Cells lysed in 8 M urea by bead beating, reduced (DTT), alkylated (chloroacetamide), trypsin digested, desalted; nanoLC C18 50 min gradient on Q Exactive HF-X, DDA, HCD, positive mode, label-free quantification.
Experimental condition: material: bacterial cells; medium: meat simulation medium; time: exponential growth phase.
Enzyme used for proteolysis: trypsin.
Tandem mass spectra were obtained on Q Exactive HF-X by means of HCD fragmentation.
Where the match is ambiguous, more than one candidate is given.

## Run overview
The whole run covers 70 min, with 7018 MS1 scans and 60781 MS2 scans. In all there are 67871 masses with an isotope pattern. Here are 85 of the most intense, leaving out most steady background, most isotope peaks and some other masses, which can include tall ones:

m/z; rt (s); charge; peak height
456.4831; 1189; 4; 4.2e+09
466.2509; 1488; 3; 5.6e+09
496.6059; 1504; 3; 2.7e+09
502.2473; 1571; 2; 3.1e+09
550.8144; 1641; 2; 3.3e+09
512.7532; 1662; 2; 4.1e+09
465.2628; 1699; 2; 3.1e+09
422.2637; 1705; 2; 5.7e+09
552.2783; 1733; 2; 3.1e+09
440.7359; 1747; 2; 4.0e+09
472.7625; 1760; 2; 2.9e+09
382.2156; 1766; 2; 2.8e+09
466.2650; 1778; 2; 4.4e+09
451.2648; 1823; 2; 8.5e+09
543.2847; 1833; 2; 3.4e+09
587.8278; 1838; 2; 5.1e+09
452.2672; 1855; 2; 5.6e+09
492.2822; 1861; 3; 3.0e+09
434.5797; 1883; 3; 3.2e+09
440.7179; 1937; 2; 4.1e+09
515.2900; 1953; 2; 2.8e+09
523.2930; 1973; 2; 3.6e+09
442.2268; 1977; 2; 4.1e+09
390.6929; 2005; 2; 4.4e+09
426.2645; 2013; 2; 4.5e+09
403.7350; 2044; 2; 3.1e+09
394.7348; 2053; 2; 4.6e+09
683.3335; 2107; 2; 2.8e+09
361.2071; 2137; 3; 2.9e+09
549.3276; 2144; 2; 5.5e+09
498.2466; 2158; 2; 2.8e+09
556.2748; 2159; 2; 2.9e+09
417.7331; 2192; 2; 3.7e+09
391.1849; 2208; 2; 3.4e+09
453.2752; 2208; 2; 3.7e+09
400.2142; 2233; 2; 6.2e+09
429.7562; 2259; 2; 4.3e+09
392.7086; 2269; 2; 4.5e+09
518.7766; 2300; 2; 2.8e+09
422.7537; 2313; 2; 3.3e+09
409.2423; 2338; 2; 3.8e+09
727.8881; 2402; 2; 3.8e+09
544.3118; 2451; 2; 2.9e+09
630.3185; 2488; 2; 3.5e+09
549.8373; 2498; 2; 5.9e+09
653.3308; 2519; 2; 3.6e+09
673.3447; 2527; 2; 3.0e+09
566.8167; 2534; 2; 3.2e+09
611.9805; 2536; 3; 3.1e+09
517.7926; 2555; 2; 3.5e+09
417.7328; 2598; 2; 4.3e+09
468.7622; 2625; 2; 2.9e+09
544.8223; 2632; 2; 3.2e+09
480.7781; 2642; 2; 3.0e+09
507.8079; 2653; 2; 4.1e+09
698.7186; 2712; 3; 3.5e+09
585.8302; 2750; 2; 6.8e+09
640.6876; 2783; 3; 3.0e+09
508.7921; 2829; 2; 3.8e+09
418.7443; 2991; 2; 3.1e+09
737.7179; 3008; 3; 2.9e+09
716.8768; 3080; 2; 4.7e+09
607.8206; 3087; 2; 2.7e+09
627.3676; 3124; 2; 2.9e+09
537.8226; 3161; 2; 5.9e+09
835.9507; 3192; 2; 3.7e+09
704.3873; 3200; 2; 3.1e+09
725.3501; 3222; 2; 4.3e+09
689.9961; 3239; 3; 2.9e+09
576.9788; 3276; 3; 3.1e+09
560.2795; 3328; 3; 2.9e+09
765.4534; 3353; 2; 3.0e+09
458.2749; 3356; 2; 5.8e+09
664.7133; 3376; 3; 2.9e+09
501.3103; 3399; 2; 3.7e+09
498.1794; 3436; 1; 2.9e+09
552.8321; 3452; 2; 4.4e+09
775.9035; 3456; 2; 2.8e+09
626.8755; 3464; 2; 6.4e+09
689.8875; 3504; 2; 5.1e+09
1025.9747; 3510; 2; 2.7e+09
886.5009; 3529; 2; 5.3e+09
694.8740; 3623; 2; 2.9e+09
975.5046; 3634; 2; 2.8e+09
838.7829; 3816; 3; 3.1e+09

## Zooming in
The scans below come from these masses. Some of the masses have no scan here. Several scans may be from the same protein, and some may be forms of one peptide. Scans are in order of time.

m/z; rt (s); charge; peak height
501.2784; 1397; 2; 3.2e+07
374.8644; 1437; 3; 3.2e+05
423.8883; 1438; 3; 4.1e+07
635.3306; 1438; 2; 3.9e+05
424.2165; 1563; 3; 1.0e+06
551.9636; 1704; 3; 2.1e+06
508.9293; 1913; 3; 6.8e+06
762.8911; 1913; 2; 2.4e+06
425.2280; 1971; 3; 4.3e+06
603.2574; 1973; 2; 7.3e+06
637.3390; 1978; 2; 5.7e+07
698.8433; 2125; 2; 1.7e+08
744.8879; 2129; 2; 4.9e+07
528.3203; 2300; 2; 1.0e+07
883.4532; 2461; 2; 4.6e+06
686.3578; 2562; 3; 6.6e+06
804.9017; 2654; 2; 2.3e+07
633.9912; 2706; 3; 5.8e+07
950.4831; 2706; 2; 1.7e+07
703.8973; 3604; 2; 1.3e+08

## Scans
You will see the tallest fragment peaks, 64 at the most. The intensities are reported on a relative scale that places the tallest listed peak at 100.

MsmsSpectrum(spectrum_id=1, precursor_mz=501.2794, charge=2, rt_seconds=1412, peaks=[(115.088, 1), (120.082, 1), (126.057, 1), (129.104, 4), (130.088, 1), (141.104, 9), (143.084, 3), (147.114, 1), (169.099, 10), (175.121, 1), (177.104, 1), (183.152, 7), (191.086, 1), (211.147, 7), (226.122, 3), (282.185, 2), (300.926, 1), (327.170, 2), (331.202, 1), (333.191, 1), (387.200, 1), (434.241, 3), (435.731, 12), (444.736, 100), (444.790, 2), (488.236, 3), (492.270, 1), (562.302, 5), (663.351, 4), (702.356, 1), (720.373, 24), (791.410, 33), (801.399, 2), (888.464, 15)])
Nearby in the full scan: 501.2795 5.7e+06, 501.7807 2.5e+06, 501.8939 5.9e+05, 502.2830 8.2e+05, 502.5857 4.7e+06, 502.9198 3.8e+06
Annotated peaks: 141.104 (PA-CO internal), 169.099 (PA internal), 175.121 (y1), 183.152 (a2), 211.147 (b2), 226.122 (PAG internal), 282.185 (b3), 327.170 (PAGT internal), 333.191 (y3), 387.200 (y8-H2O²⁺), 434.241 (y4), 435.731 (y9-H2O²⁺), 444.736 (y9²⁺), 492.270 (parent-H2O²⁺), 562.302 (y5), 663.351 (y6), 702.356 (y7-H2O), 720.373 (y7), 791.410 (y8), 888.464 (y9)
Leading candidate: IPAGTQTGTR (confidence 0.99)
Protein: DnaJ domain-containing protein (KII88_00835, A0AB35FXD7)

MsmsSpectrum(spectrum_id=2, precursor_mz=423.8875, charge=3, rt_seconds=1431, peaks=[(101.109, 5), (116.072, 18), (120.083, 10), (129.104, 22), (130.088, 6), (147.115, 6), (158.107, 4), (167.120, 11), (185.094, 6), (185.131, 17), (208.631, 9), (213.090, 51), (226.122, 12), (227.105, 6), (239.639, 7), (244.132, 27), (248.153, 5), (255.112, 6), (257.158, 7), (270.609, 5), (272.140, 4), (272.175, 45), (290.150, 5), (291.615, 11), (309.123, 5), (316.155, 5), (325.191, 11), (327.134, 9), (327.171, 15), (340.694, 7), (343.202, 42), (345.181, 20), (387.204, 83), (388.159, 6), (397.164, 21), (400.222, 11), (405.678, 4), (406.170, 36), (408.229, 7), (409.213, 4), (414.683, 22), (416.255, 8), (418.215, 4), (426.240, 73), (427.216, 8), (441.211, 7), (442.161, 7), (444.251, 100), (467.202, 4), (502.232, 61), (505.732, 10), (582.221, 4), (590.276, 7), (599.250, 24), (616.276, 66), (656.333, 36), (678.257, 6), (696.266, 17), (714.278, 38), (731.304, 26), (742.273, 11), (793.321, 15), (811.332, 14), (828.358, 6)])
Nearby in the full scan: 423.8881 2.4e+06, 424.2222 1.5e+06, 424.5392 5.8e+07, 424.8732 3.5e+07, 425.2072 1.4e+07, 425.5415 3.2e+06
Annotated peaks: 101.109 (immonium K), 120.083 (immonium F), 129.104 (y1-H2O), 130.088 (y1-NH3), 147.115 (y1), 340.694 (y6²⁺), 418.215 (parent-NH3³⁺), 441.211 (b8²⁺), 505.732 (b9²⁺), 590.276 (b5)
Leading candidate: FNRGDGPHEIK (confidence 0.90)
Protein: DnaJ domain-containing protein (KII88_00835, A0AB35FXD7)
Probable co-eluting peptide: KDVTPDNDDRP, charge 3, m/z 424.54; its peaks: 116.072 (y1), 244.132 (b2), 272.175 (y2), 343.202 (b3), 387.204 (y3), 444.251 (b4), 502.232 (y4), 616.276 (y5), 656.333 (b6), 731.304 (y6), 828.358 (y7)

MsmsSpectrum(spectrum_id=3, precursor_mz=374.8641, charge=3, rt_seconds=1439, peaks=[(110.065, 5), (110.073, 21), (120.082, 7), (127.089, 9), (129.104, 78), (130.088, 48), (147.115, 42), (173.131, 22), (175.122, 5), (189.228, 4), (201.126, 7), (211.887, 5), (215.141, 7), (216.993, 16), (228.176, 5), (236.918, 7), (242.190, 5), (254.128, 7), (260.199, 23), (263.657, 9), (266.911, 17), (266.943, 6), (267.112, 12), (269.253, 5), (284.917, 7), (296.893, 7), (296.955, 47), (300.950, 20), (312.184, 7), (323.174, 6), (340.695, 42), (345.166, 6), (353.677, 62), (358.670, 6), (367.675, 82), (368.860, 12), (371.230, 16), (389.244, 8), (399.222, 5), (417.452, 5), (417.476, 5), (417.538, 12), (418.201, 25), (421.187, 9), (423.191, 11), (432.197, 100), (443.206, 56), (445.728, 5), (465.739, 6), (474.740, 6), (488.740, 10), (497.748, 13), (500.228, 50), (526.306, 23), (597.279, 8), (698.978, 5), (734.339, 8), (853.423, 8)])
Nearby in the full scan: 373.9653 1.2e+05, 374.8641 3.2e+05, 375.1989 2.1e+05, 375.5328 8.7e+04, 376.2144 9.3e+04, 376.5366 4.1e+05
Against scan 2, this peptide measures about 147.07 Da lighter. The two peak together, so the shorter may have broken off the longer in the ion source. Recurring here: scan 2's y1 and y6²⁺. Moved by the same mass, divided by the ion's charge: that scan's b5 to 443.206 (b4 here), b8²⁺ to 367.675 (b7²⁺ here), b9²⁺ to 432.197 (b8²⁺ here).
Annotated peaks: 110.073 (immonium H), 129.104 (y1-H2O), 130.088 (y1-NH3), 147.115 (y1), 242.190 (y2-H2O), 254.128 (b2-NH3), 260.199 (y2), 263.657 (y4²⁺), 267.112 (HE internal), 312.184 (y5²⁺), 340.695 (y6²⁺), 358.670 (b7-H2O²⁺), 367.675 (b7²⁺), 368.860 (parent-H2O³⁺), 371.230 (y3-H2O), 389.244 (y3), 421.187 (GPHE internal), 423.191 (b8-H2O²⁺), 432.197 (b8²⁺), 443.206 (b4), 488.740 (b9²⁺), 500.228 (b5), 526.306 (y4), 597.279 (b6), 734.339 (b7)
Leading candidate: NRGDGPHEIK (confidence 0.99)
Protein: DnaJ domain-containing protein (KII88_00835, A0AB35FXD7)

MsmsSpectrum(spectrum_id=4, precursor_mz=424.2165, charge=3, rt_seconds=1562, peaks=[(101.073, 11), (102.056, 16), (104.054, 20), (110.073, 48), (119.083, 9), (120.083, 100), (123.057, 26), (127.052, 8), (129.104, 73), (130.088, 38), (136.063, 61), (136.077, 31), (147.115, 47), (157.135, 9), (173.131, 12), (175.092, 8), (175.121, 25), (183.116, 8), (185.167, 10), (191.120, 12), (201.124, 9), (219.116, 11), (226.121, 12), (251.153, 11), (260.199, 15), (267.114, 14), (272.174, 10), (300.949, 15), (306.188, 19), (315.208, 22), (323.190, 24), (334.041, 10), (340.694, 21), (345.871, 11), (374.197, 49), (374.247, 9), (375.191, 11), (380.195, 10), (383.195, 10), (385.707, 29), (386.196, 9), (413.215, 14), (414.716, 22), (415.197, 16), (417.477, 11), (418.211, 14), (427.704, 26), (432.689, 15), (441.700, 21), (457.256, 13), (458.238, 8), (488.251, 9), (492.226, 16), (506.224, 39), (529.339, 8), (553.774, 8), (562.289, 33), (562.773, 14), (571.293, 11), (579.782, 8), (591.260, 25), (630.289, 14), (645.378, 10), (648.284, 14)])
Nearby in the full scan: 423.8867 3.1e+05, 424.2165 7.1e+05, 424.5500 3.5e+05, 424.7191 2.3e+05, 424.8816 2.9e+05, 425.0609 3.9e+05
Against scan 2, the neutral mass is about 0.99 Da heavier. Shared peaks include scan 2's y1 and y6²⁺. Shifted by that mass, divided by the ion's charge: scan 2's b5 to 591.260, b8²⁺ to 441.700, b9²⁺ to 506.224.
Annotated peaks: 102.056 (immonium E), 110.073 (immonium H), 120.083 (immonium F), 129.104 (y1-H2O), 130.088 (y1-NH3), 147.115 (y1), 260.199 (y2), 340.694 (y6²⁺), 375.191 (y10³⁺), 380.195 (HEI internal), 418.211 (parent-H2O³⁺), 441.700 (b8²⁺), 506.224 (b9²⁺), 553.774 (y10-NH3²⁺), 562.289 (y10²⁺), 562.773 (b10²⁺), 591.260 (b5), 648.284 (b6)
Leading candidate: FN(deam)RGDGPHEIK (confidence 0.95)
Protein: DnaJ domain-containing protein (KII88_00835, A0AB35FXD7)

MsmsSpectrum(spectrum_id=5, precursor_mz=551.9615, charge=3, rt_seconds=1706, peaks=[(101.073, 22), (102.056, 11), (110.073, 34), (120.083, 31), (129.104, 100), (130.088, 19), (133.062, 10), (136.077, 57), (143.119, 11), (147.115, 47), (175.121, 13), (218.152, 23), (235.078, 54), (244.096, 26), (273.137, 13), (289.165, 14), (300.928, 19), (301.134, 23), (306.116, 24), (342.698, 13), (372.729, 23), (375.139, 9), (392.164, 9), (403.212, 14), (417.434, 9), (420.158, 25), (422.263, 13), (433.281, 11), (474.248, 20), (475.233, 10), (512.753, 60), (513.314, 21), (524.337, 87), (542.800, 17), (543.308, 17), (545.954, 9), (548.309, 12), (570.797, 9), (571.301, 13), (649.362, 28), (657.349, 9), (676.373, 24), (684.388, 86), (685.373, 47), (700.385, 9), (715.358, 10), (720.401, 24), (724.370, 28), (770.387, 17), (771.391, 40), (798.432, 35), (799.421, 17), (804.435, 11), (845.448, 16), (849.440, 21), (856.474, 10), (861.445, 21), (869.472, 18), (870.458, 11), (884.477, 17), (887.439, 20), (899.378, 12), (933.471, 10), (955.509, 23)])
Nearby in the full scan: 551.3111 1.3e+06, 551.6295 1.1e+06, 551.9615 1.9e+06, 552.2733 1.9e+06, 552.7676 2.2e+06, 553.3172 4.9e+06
Annotated peaks: 101.073 (immonium Q), 102.056 (immonium E), 129.104 (y1-H2O), 130.088 (y1-NH3), 136.077 (immonium Y), 147.115 (y1), 433.281 (y4), 513.314 (b5), 545.954 (parent-NH3³⁺), 548.309 (y5), 649.362 (y6), 676.373 (b6), 720.401 (y7), 804.435 (b7), 849.440 (y8), 933.471 (b8)
Leading candidate: KALEAYQEATDGTKK picked at isotope +1 (confidence 0.99)
Protein: DnaJ domain-containing protein (KII88_00835, A0AB35FXD7)

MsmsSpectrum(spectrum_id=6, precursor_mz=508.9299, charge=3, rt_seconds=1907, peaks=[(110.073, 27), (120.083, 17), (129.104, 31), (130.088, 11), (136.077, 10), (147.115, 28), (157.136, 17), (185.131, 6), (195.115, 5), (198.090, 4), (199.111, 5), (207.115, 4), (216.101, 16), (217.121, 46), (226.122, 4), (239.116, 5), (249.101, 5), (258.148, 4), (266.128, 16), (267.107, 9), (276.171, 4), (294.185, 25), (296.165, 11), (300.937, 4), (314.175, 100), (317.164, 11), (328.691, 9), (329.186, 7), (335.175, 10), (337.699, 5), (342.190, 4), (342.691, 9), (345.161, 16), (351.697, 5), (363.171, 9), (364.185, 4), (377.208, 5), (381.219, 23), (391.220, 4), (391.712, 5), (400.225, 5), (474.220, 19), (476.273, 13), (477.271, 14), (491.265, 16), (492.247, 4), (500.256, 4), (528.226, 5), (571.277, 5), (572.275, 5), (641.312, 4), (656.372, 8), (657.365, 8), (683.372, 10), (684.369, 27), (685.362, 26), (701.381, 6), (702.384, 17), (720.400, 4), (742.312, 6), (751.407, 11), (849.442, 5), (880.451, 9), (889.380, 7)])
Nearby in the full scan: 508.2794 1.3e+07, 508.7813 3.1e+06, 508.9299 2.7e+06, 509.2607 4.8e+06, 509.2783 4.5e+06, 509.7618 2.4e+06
Annotated peaks: 129.104 (y1-H2O), 130.088 (y1-NH3), 136.077 (immonium Y), 147.115 (y1), 157.136 (a2), 185.131 (b2), 296.165 (b3-H2O), 314.175 (b3), 351.697 (y7-H2O²⁺), 363.171 (AYQ internal), 702.384 (y7-H2O), 720.400 (y7), 849.442 (y8)
Leading candidate: ALEAYQEATDGTKK (confidence 0.90)
Protein: DnaJ domain-containing protein (KII88_00835, A0AB35FXD7)
Probable co-eluting peptide: HEFNITEK, charge 2, m/z 509.26; its peaks: 377.208 (y3), 528.226 (b4), 641.312 (b5), 751.407 (y6), 880.451 (y7)

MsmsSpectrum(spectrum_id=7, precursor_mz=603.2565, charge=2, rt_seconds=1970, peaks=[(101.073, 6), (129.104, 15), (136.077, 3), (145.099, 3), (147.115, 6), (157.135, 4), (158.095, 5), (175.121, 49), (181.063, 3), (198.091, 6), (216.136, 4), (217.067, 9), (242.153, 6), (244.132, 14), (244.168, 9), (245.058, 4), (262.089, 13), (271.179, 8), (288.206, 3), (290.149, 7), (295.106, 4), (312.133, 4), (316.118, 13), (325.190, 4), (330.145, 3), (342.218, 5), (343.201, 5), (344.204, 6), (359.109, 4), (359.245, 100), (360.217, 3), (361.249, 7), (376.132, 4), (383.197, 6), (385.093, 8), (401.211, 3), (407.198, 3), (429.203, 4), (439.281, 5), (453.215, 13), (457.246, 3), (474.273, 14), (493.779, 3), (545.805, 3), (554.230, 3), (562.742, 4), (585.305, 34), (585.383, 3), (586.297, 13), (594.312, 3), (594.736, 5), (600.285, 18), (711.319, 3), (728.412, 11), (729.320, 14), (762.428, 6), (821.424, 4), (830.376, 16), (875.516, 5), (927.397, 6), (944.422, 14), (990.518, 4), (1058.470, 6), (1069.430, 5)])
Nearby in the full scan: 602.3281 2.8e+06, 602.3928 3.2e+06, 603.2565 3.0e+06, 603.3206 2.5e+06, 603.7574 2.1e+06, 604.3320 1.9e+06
Annotated peaks: 136.077 (immonium Y), 158.095 (y1-NH3), 175.121 (y1), 198.091 (b2-CH4SO), 262.089 (b2), 290.149 (y2), 312.133 (b3-CH4SO), 330.145 (NNT internal), 359.109 (b3-NH3), 376.132 (b3), 453.215 (y3), 600.285 (y4), 711.319 (y5-H2O), 830.376 (y6), 927.397 (y7-NH3), 944.422 (y7), 1058.470 (y8)
Leading candidate: M(ox)NNTEFYDR (confidence 0.99)
Protein: DnaJ domain-containing protein (KII88_00835, A0AB35FXD7)

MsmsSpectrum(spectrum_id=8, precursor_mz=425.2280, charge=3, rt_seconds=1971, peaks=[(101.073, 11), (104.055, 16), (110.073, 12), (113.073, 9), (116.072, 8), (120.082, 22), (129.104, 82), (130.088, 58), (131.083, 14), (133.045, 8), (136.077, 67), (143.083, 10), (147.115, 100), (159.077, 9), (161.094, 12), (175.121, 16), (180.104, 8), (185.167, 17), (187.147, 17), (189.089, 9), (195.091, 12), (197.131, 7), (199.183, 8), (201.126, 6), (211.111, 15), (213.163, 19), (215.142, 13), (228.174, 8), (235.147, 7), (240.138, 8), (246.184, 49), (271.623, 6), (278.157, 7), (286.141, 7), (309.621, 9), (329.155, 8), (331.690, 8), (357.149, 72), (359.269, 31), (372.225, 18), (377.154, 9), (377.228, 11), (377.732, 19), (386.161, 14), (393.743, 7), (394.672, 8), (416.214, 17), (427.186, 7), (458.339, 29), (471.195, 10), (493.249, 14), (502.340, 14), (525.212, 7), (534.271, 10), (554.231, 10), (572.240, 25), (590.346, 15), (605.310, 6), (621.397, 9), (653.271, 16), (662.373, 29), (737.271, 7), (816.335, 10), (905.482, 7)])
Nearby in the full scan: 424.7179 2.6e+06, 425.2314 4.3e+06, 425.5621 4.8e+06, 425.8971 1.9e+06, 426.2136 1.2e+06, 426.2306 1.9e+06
Annotated peaks: 101.073 (immonium Q), 110.073 (immonium H), 129.104 (y1-H2O), 130.088 (y1-NH3), 131.083 (a2), 136.077 (immonium Y), 147.115 (y1), 159.077 (b2), 228.174 (y2-H2O), 246.184 (y2), 359.269 (y3), 458.339 (y4), 525.212 (b6), 621.397 (y5), 653.271 (b7), 816.335 (b8)
Leading candidate: GTGHGDQYVIVK (confidence 0.99)
Protein: DnaJ domain-containing protein (KII88_00835, A0AB35FXD7)

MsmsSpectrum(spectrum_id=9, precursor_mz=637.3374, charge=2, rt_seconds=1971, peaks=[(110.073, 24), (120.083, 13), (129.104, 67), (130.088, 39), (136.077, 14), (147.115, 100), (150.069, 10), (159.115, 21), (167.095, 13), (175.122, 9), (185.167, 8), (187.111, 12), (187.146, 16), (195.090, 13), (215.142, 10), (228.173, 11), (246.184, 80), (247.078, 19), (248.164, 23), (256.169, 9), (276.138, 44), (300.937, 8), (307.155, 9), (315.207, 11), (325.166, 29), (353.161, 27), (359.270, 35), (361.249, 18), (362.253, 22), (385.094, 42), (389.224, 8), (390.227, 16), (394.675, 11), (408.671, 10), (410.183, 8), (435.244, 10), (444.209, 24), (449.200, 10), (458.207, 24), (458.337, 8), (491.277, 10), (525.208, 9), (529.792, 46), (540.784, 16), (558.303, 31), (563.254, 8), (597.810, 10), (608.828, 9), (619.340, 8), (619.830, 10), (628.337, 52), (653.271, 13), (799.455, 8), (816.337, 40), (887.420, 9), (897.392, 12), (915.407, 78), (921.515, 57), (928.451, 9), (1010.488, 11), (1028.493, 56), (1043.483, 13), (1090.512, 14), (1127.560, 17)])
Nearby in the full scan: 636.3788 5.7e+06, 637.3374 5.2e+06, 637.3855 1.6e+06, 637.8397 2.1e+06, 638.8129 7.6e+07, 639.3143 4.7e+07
Same neutral mass as scan 8, in a different charge state and at about the same time. Shared peaks include that scan's b6, b7, b8, y1, y2, y3 and y4.
Annotated peaks: 110.073 (immonium H), 129.104 (y1-H2O), 130.088 (y1-NH3), 136.077 (immonium Y), 147.115 (y1), 167.095 (GH-CO internal), 195.090 (GH internal), 228.173 (y2-H2O), 246.184 (y2), 325.166 (a4), 353.161 (b4), 359.270 (y3), 408.671 (b8²⁺), 410.183 (b5), 449.200 (b9-H2O²⁺), 458.207 (b9²⁺), 458.337 (y4), 525.208 (b6), 529.792 (y9²⁺), 558.303 (y10²⁺), 608.828 (y11²⁺), 628.337 (parent-H2O²⁺), 653.271 (b7), 816.337 (b8), 897.392 (b9-H2O), 915.407 (b9), 921.515 (y8), 1010.488 (b10-H2O), 1028.493 (b10), 1127.560 (b11)
Leading candidate: GTGHGDQYVIVK (confidence 0.99)
Protein: DnaJ domain-containing protein (KII88_00835, A0AB35FXD7)

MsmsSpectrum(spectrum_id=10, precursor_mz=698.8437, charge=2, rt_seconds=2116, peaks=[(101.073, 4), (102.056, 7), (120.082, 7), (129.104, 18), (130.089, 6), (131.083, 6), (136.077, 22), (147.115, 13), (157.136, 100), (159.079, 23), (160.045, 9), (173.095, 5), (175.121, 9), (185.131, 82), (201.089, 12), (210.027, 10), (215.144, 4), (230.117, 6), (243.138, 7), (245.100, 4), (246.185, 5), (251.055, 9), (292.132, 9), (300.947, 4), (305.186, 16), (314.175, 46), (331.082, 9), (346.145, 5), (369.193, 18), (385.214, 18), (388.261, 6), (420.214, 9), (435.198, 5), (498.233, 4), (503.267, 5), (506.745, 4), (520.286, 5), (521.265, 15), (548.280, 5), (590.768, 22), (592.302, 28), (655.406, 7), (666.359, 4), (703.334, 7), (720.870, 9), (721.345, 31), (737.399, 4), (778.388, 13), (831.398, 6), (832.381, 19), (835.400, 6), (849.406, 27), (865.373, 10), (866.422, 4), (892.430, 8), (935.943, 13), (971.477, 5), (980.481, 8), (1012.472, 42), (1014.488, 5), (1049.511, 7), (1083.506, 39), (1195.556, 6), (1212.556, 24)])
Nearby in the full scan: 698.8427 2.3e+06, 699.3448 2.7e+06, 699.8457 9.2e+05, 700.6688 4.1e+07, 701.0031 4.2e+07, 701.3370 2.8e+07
Relative to scan 6, the neutral mass is about 128.10 Da lighter. The peaks in common include that scan's b2, b3 and y1. Shifted by that mass: that scan's y7 to 592.302 (y6 here), y8 to 721.345 (y7 here).
Annotated peaks: 101.073 (immonium Q), 102.056 (immonium E), 129.104 (y1-H2O), 130.089 (y1-NH3), 131.083 (GT-CO internal), 136.077 (immonium Y), 147.115 (y1), 157.136 (a2), 159.079 (GT internal), 173.095 (AT internal), 185.131 (b2), 201.089 (EA internal), 215.144 (LE-CO internal), 243.138 (LE internal), 292.132 (YQ internal), 305.186 (y3), 314.175 (b3), 385.214 (b4), 420.214 (y4), 506.745 (y9²⁺), 520.286 (a5), 521.265 (y5), 548.280 (b5), 592.302 (y6), 703.334 (y7-H2O), 721.345 (y7), 831.398 (y8-H2O), 832.381 (y8-NH3), 849.406 (y8), 1012.472 (y9), 1083.506 (y10), 1212.556 (y11)
Leading candidate: ALEAYQEATDGTK (confidence 0.99)
Protein: DnaJ domain-containing protein (KII88_00835, A0AB35FXD7)

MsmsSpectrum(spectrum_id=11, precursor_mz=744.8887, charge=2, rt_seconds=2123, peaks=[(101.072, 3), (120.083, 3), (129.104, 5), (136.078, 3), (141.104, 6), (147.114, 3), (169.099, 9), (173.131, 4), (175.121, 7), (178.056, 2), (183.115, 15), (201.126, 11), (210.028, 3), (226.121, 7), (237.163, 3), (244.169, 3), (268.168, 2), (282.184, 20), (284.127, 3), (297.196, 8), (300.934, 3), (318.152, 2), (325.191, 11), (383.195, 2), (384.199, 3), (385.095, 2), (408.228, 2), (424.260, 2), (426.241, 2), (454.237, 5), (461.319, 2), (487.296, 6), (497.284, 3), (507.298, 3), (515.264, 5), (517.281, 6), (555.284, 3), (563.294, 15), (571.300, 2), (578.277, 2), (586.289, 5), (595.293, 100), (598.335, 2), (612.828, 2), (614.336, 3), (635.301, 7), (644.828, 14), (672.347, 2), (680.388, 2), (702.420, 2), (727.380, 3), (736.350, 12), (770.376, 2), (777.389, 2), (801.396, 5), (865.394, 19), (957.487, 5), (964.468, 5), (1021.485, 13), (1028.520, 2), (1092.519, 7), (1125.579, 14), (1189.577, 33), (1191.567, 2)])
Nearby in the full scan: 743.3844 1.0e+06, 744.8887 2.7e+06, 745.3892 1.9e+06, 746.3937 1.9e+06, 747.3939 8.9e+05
Annotated peaks: 101.072 (immonium Q), 141.104 (PA-CO internal), 169.099 (PA internal), 173.131 (a2), 175.121 (y1), 183.115 (b2-H2O), 201.126 (b2), 226.121 (PAG internal), 268.168 (VPA internal), 282.184 (b3-H2O), 325.191 (VPAG internal), 454.237 (PAGVE internal), 507.298 (b6-H2O), 555.284 (PAGVET internal), 563.294 (y11-CH4SO²⁺), 571.300 (y5-CH4SO), 578.277 (y4), 586.289 (y11-H2O²⁺), 595.293 (y11²⁺), 612.828 (y12-CH4SO²⁺), 635.301 (y5), 644.828 (y12²⁺), 672.347 (y6-CH4SO), 736.350 (y6), 801.396 (y7-CH4SO), 865.394 (y7), 957.487 (y9-CH4SO), 964.468 (y8), 1021.485 (y9), 1028.520 (y10-CH4SO), 1092.519 (y10), 1125.579 (y11-CH4SO), 1189.577 (y11)
Leading candidate: VTVPAGVETGQQM(ox)R (confidence 0.99)
Protein: DnaJ domain-containing protein (KII88_00835, A0AB35FXD7)

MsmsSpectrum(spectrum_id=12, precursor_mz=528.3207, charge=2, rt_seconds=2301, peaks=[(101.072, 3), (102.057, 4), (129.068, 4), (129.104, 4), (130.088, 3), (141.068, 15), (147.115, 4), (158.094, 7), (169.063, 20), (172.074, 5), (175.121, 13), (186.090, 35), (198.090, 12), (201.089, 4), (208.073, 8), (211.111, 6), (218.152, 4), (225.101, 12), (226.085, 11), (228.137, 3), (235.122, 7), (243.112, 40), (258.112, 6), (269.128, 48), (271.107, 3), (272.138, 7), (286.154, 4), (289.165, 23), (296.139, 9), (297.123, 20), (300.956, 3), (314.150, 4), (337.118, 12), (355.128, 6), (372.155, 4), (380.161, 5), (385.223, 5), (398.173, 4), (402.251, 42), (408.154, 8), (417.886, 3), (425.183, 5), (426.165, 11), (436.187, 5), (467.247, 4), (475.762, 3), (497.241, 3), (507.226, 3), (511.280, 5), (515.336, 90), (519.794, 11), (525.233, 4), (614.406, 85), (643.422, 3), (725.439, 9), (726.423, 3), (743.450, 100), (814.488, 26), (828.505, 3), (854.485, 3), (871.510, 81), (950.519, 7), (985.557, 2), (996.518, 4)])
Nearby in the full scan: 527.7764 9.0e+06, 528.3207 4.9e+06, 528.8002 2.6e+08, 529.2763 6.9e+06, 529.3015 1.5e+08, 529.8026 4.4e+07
Annotated peaks: none made
Leading candidate: no confident match

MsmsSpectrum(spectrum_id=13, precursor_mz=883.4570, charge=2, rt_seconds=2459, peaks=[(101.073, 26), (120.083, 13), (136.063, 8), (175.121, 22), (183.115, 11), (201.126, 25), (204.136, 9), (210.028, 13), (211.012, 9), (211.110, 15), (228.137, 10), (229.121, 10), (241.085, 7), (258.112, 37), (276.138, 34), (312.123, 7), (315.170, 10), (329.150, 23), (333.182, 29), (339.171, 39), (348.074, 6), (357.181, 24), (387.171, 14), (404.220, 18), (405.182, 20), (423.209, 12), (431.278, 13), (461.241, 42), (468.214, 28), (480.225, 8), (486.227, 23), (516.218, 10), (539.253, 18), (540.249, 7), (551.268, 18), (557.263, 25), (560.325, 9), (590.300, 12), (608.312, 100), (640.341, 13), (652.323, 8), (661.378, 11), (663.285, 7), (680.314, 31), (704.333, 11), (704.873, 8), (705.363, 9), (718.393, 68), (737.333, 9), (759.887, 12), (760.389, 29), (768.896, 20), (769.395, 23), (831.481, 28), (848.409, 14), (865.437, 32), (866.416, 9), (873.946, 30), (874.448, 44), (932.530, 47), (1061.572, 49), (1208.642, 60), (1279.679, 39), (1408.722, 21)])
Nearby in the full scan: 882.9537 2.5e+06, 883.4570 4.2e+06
Annotated peaks: 101.073 (immonium Q), 120.083 (immonium F), 175.121 (y1), 201.126 (a2), 211.110 (b2-H2O), 228.137 (VQ internal), 229.121 (b2), 258.112 (QE internal), 329.150 (QEA internal), 339.171 (b3-H2O), 357.181 (b3), 431.278 (y3), 468.214 (b4-H2O), 486.227 (b4), 539.253 (b5-H2O), 557.263 (b5), 560.325 (y4), 640.341 (y11²⁺), 704.333 (b6), 718.393 (y6), 759.887 (y13-H2O²⁺), 760.389 (y13-NH3²⁺), 768.896 (y13²⁺), 769.395 (y13²⁺ 13C), 831.481 (y7), 873.946 (parent-H2O²⁺), 874.448 (parent-H2O²⁺ 13C), 932.530 (y8), 1061.572 (y9), 1208.642 (y10), 1279.679 (y11), 1408.722 (y12)
Leading candidate: EVQEAFETLGTEQKR picked at isotope +1 (confidence 0.99)
Protein: DnaJ domain-containing protein (KII88_00835, A0AB35FXD7)

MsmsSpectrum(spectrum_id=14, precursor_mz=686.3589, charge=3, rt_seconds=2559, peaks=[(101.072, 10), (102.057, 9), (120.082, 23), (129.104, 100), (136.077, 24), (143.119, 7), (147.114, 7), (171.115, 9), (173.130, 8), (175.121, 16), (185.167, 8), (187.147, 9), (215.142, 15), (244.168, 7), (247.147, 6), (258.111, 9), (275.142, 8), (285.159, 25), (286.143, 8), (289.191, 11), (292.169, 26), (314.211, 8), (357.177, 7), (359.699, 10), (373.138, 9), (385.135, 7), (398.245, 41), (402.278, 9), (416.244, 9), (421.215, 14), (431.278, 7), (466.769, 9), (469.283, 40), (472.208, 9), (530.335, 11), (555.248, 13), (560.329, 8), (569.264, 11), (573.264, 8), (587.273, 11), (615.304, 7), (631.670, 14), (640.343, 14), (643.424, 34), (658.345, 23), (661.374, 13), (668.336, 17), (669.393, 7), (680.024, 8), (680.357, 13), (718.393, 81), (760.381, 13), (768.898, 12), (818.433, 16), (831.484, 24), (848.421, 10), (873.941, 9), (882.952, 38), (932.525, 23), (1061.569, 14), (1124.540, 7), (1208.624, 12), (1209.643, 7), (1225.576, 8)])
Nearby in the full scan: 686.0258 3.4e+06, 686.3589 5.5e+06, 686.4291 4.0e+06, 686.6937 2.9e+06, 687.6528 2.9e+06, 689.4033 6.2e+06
Annotated peaks: 101.072 (immonium Q), 102.057 (immonium E), 120.082 (immonium F), 136.077 (immonium Y), 143.119 (LG-CO internal), 171.115 (LG internal), 175.121 (y1), 187.147 (TL-CO internal), 215.142 (TL internal), 258.111 (QE internal), 275.142 (b2-NH3), 292.169 (b2), 359.699 (y6²⁺), 416.244 (y7²⁺), 421.215 (b3), 431.278 (y3), 466.769 (y8²⁺), 560.329 (y4), 631.670 (y16³⁺), 640.343 (y11²⁺), 661.374 (y5), 680.024 (parent-H2O³⁺), 680.357 (parent-NH3³⁺), 718.393 (y6), 760.381 (y13-NH3²⁺), 768.898 (y13²⁺), 818.433 (y14²⁺), 831.484 (y7), 848.421 (b7), 873.941 (y15-H2O²⁺), 882.952 (y15²⁺), 932.525 (y8), 1061.569 (y9), 1124.540 (b9), 1208.624 (y10), 1225.576 (b10)
Leading candidate: YKEVQEAFETLGTEQKR picked at isotope +1 (confidence 0.99)
Protein: DnaJ domain-containing protein (KII88_00835, A0AB35FXD7)

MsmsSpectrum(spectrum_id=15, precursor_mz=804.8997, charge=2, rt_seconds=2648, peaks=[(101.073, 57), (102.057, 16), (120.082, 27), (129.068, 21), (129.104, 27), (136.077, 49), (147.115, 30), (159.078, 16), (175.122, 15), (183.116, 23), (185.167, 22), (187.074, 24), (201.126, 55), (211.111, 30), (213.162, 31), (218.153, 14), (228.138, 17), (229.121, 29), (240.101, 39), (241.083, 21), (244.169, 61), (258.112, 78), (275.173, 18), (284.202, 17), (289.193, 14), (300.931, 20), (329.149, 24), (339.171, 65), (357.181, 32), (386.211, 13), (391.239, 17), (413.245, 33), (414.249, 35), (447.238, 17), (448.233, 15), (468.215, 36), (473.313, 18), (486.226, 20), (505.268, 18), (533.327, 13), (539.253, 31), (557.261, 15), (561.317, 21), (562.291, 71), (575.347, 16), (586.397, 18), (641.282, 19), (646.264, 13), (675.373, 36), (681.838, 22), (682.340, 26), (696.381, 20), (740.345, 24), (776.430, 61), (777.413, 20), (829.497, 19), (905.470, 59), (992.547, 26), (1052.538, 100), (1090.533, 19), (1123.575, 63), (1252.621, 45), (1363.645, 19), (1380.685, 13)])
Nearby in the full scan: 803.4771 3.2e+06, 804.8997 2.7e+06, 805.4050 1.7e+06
Annotated peaks: 101.073 (immonium Q), 102.057 (a1), 120.082 (immonium F), 129.104 (y1-H2O), 147.115 (y1), 159.078 (GT internal), 201.126 (a2), 211.111 (b2-H2O), 228.138 (VQ internal), 229.121 (b2), 240.101 (QE-H2O internal), 258.112 (QE internal), 275.173 (y2), 329.149 (QEA internal), 339.171 (b3-H2O), 357.181 (b3), 386.211 (y3-H2O), 468.215 (b4-H2O), 486.226 (b4), 505.268 (y4), 539.253 (b5-H2O), 557.261 (b5), 562.291 (y5), 675.373 (y6), 681.838 (y12-H2O²⁺), 682.340 (y12-H2O²⁺ 13C), 776.430 (y7), 905.470 (y8), 1052.538 (y9), 1123.575 (y10), 1252.621 (y11), 1363.645 (y12-NH3), 1380.685 (y12)
Leading candidate: EVQEAFETLGTEQK (confidence 0.99)
Protein: DnaJ domain-containing protein (KII88_00835, A0AB35FXD7)

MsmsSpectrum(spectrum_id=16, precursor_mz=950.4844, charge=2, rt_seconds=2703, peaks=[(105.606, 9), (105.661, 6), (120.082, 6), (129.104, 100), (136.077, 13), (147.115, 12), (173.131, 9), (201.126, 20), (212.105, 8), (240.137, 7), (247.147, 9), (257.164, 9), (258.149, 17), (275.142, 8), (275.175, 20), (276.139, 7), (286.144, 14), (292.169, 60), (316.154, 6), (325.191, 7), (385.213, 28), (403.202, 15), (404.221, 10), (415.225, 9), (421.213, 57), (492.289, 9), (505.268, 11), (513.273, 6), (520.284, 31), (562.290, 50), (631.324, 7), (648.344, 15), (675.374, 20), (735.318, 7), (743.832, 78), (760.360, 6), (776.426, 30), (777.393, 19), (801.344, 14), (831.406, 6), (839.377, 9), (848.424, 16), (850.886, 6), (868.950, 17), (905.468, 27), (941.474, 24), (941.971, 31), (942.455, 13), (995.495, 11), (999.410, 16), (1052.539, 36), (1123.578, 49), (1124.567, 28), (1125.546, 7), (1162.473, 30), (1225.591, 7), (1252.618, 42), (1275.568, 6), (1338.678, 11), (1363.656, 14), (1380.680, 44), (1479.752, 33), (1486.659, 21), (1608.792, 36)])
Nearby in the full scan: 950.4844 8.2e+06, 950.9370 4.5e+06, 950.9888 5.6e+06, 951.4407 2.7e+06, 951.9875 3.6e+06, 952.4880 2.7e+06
Relative to scan 15, the neutral mass is about 291.17 Da heavier. Shared peaks include scan 15's y5, y6, y7, y8, y9, y10, y11 and y12. Shifted by that mass: that scan's b2 to 520.284 (b4 here), b3 to 648.344 (b5 here), b4 to 777.393 (b6 here), b5 to 848.424 (b7 here).
Annotated peaks: 120.082 (immonium F), 129.104 (y1-H2O), 136.077 (immonium Y), 147.115 (y1), 257.164 (y2-H2O), 258.149 (y2-NH3), 275.142 (b2-NH3), 275.175 (y2), 292.169 (b2), 403.202 (b3-H2O), 404.221 (y3), 421.213 (b3), 492.289 (a4), 505.268 (y4), 520.284 (b4), 562.290 (y5), 648.344 (b5), 675.374 (y6), 760.360 (b6-NH3), 776.426 (y7), 777.393 (b6), 831.406 (b7-NH3), 848.424 (b7), 868.950 (y15²⁺), 905.468 (y8), 941.474 (parent-H2O²⁺), 941.971 (parent-NH3²⁺), 995.495 (b8), 1052.539 (y9), 1123.578 (y10), 1225.591 (b10), 1252.618 (y11), 1338.678 (b11), 1363.656 (y12-NH3), 1380.680 (y12), 1479.752 (y13), 1608.792 (y14)
Leading candidate: YKEVQEAFETLGTEQK (confidence 0.99)
Protein: DnaJ domain-containing protein (KII88_00835, A0AB35FXD7)

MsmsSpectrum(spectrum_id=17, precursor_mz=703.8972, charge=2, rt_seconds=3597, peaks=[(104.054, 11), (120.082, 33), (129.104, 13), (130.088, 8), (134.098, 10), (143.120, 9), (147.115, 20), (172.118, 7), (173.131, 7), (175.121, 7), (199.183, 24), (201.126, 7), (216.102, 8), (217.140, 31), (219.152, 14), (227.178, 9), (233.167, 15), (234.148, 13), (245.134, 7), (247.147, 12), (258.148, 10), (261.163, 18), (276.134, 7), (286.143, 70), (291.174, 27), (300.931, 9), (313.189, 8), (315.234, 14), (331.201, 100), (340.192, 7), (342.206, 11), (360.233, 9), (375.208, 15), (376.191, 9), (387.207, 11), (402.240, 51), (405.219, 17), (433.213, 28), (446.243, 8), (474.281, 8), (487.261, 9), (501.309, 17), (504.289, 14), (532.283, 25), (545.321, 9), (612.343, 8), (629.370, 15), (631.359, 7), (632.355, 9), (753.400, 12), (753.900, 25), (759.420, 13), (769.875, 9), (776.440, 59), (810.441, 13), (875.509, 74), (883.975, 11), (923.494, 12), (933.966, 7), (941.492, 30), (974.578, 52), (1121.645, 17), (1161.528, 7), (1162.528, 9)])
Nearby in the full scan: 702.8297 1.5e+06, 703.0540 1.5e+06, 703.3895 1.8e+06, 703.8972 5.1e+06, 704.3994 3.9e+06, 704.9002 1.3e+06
Annotated peaks: 120.082 (immonium F), 129.104 (y1-H2O), 130.088 (y1-NH3), 147.115 (y1), 219.152 (FV-CO internal), 233.167 (LF-CO internal), 234.148 (y2), 247.147 (FV internal), 258.148 (a3), 261.163 (LF internal), 286.143 (b3), 313.189 (y3-H2O), 331.201 (y3), 360.233 (LFV internal), 375.208 (VFQ internal), 376.191 (DLF internal), 402.240 (y4), 405.219 (a4), 433.213 (b4), 446.243 (FQVA internal), 501.309 (y5), 504.289 (a5), 532.283 (b5), 612.343 (y6-NH3), 629.370 (y6), 631.359 (b6), 759.420 (y7-NH3), 776.440 (y7), 875.509 (y8), 974.578 (y9), 1121.645 (y10)
Leading candidate: GDLFVVFQVAPSK (confidence 0.99)
Protein: DnaJ domain-containing protein (KII88_00835, A0AB35FXD7)

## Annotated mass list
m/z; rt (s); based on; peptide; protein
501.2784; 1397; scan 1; IPAGTQTGTR; DnaJ domain-containing protein (A0AB35FXD7)
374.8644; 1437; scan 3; NRGDGPHEIK; DnaJ domain-containing protein (A0AB35FXD7)
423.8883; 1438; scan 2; FNRGDGPHEIK; DnaJ domain-containing protein (A0AB35FXD7)
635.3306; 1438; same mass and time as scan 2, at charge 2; FNRGDGPHEIK; DnaJ domain-containing protein (A0AB35FXD7)
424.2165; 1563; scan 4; FN(deam)RGDGPHEIK; DnaJ domain-containing protein (A0AB35FXD7)
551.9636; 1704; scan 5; KALEAYQEATDGTKK picked at isotope +1; DnaJ domain-containing protein (A0AB35FXD7)
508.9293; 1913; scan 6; ALEAYQEATDGTKK; DnaJ domain-containing protein (A0AB35FXD7)
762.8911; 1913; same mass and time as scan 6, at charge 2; ALEAYQEATDGTKK; DnaJ domain-containing protein (A0AB35FXD7)
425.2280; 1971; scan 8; GTGHGDQYVIVK; DnaJ domain-containing protein (A0AB35FXD7)
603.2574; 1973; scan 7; M(ox)NNTEFYDR; DnaJ domain-containing protein (A0AB35FXD7)
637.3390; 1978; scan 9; GTGHGDQYVIVK; DnaJ domain-containing protein (A0AB35FXD7)
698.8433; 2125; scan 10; ALEAYQEATDGTK; DnaJ domain-containing protein (A0AB35FXD7)
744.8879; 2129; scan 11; VTVPAGVETGQQM(ox)R; DnaJ domain-containing protein (A0AB35FXD7)
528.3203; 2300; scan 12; unknown; -
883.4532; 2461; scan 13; EVQEAFETLGTEQKR picked at isotope +1; DnaJ domain-containing protein (A0AB35FXD7)
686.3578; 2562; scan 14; YKEVQEAFETLGTEQKR picked at isotope +1; DnaJ domain-containing protein (A0AB35FXD7)
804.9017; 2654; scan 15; EVQEAFETLGTEQK; DnaJ domain-containing protein (A0AB35FXD7)
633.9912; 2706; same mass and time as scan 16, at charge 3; YKEVQEAFETLGTEQK; DnaJ domain-containing protein (A0AB35FXD7)
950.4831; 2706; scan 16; YKEVQEAFETLGTEQK; DnaJ domain-containing protein (A0AB35FXD7)
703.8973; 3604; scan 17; GDLFVVFQVAPSK; DnaJ domain-containing protein (A0AB35FXD7)

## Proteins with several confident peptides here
- Scans 1, 2, 3, 4, 5, 6, 7, 8, 9, 10, 11, 13, 14, 15, 16 and 17: 14 peptides of DnaJ domain-containing protein (KII88_00835, A0AB35FXD7). These scans cover residues 1-9, 46-62, 142-166, 181-193, 233-242, 255-266 and 279-293 of its 300 residues.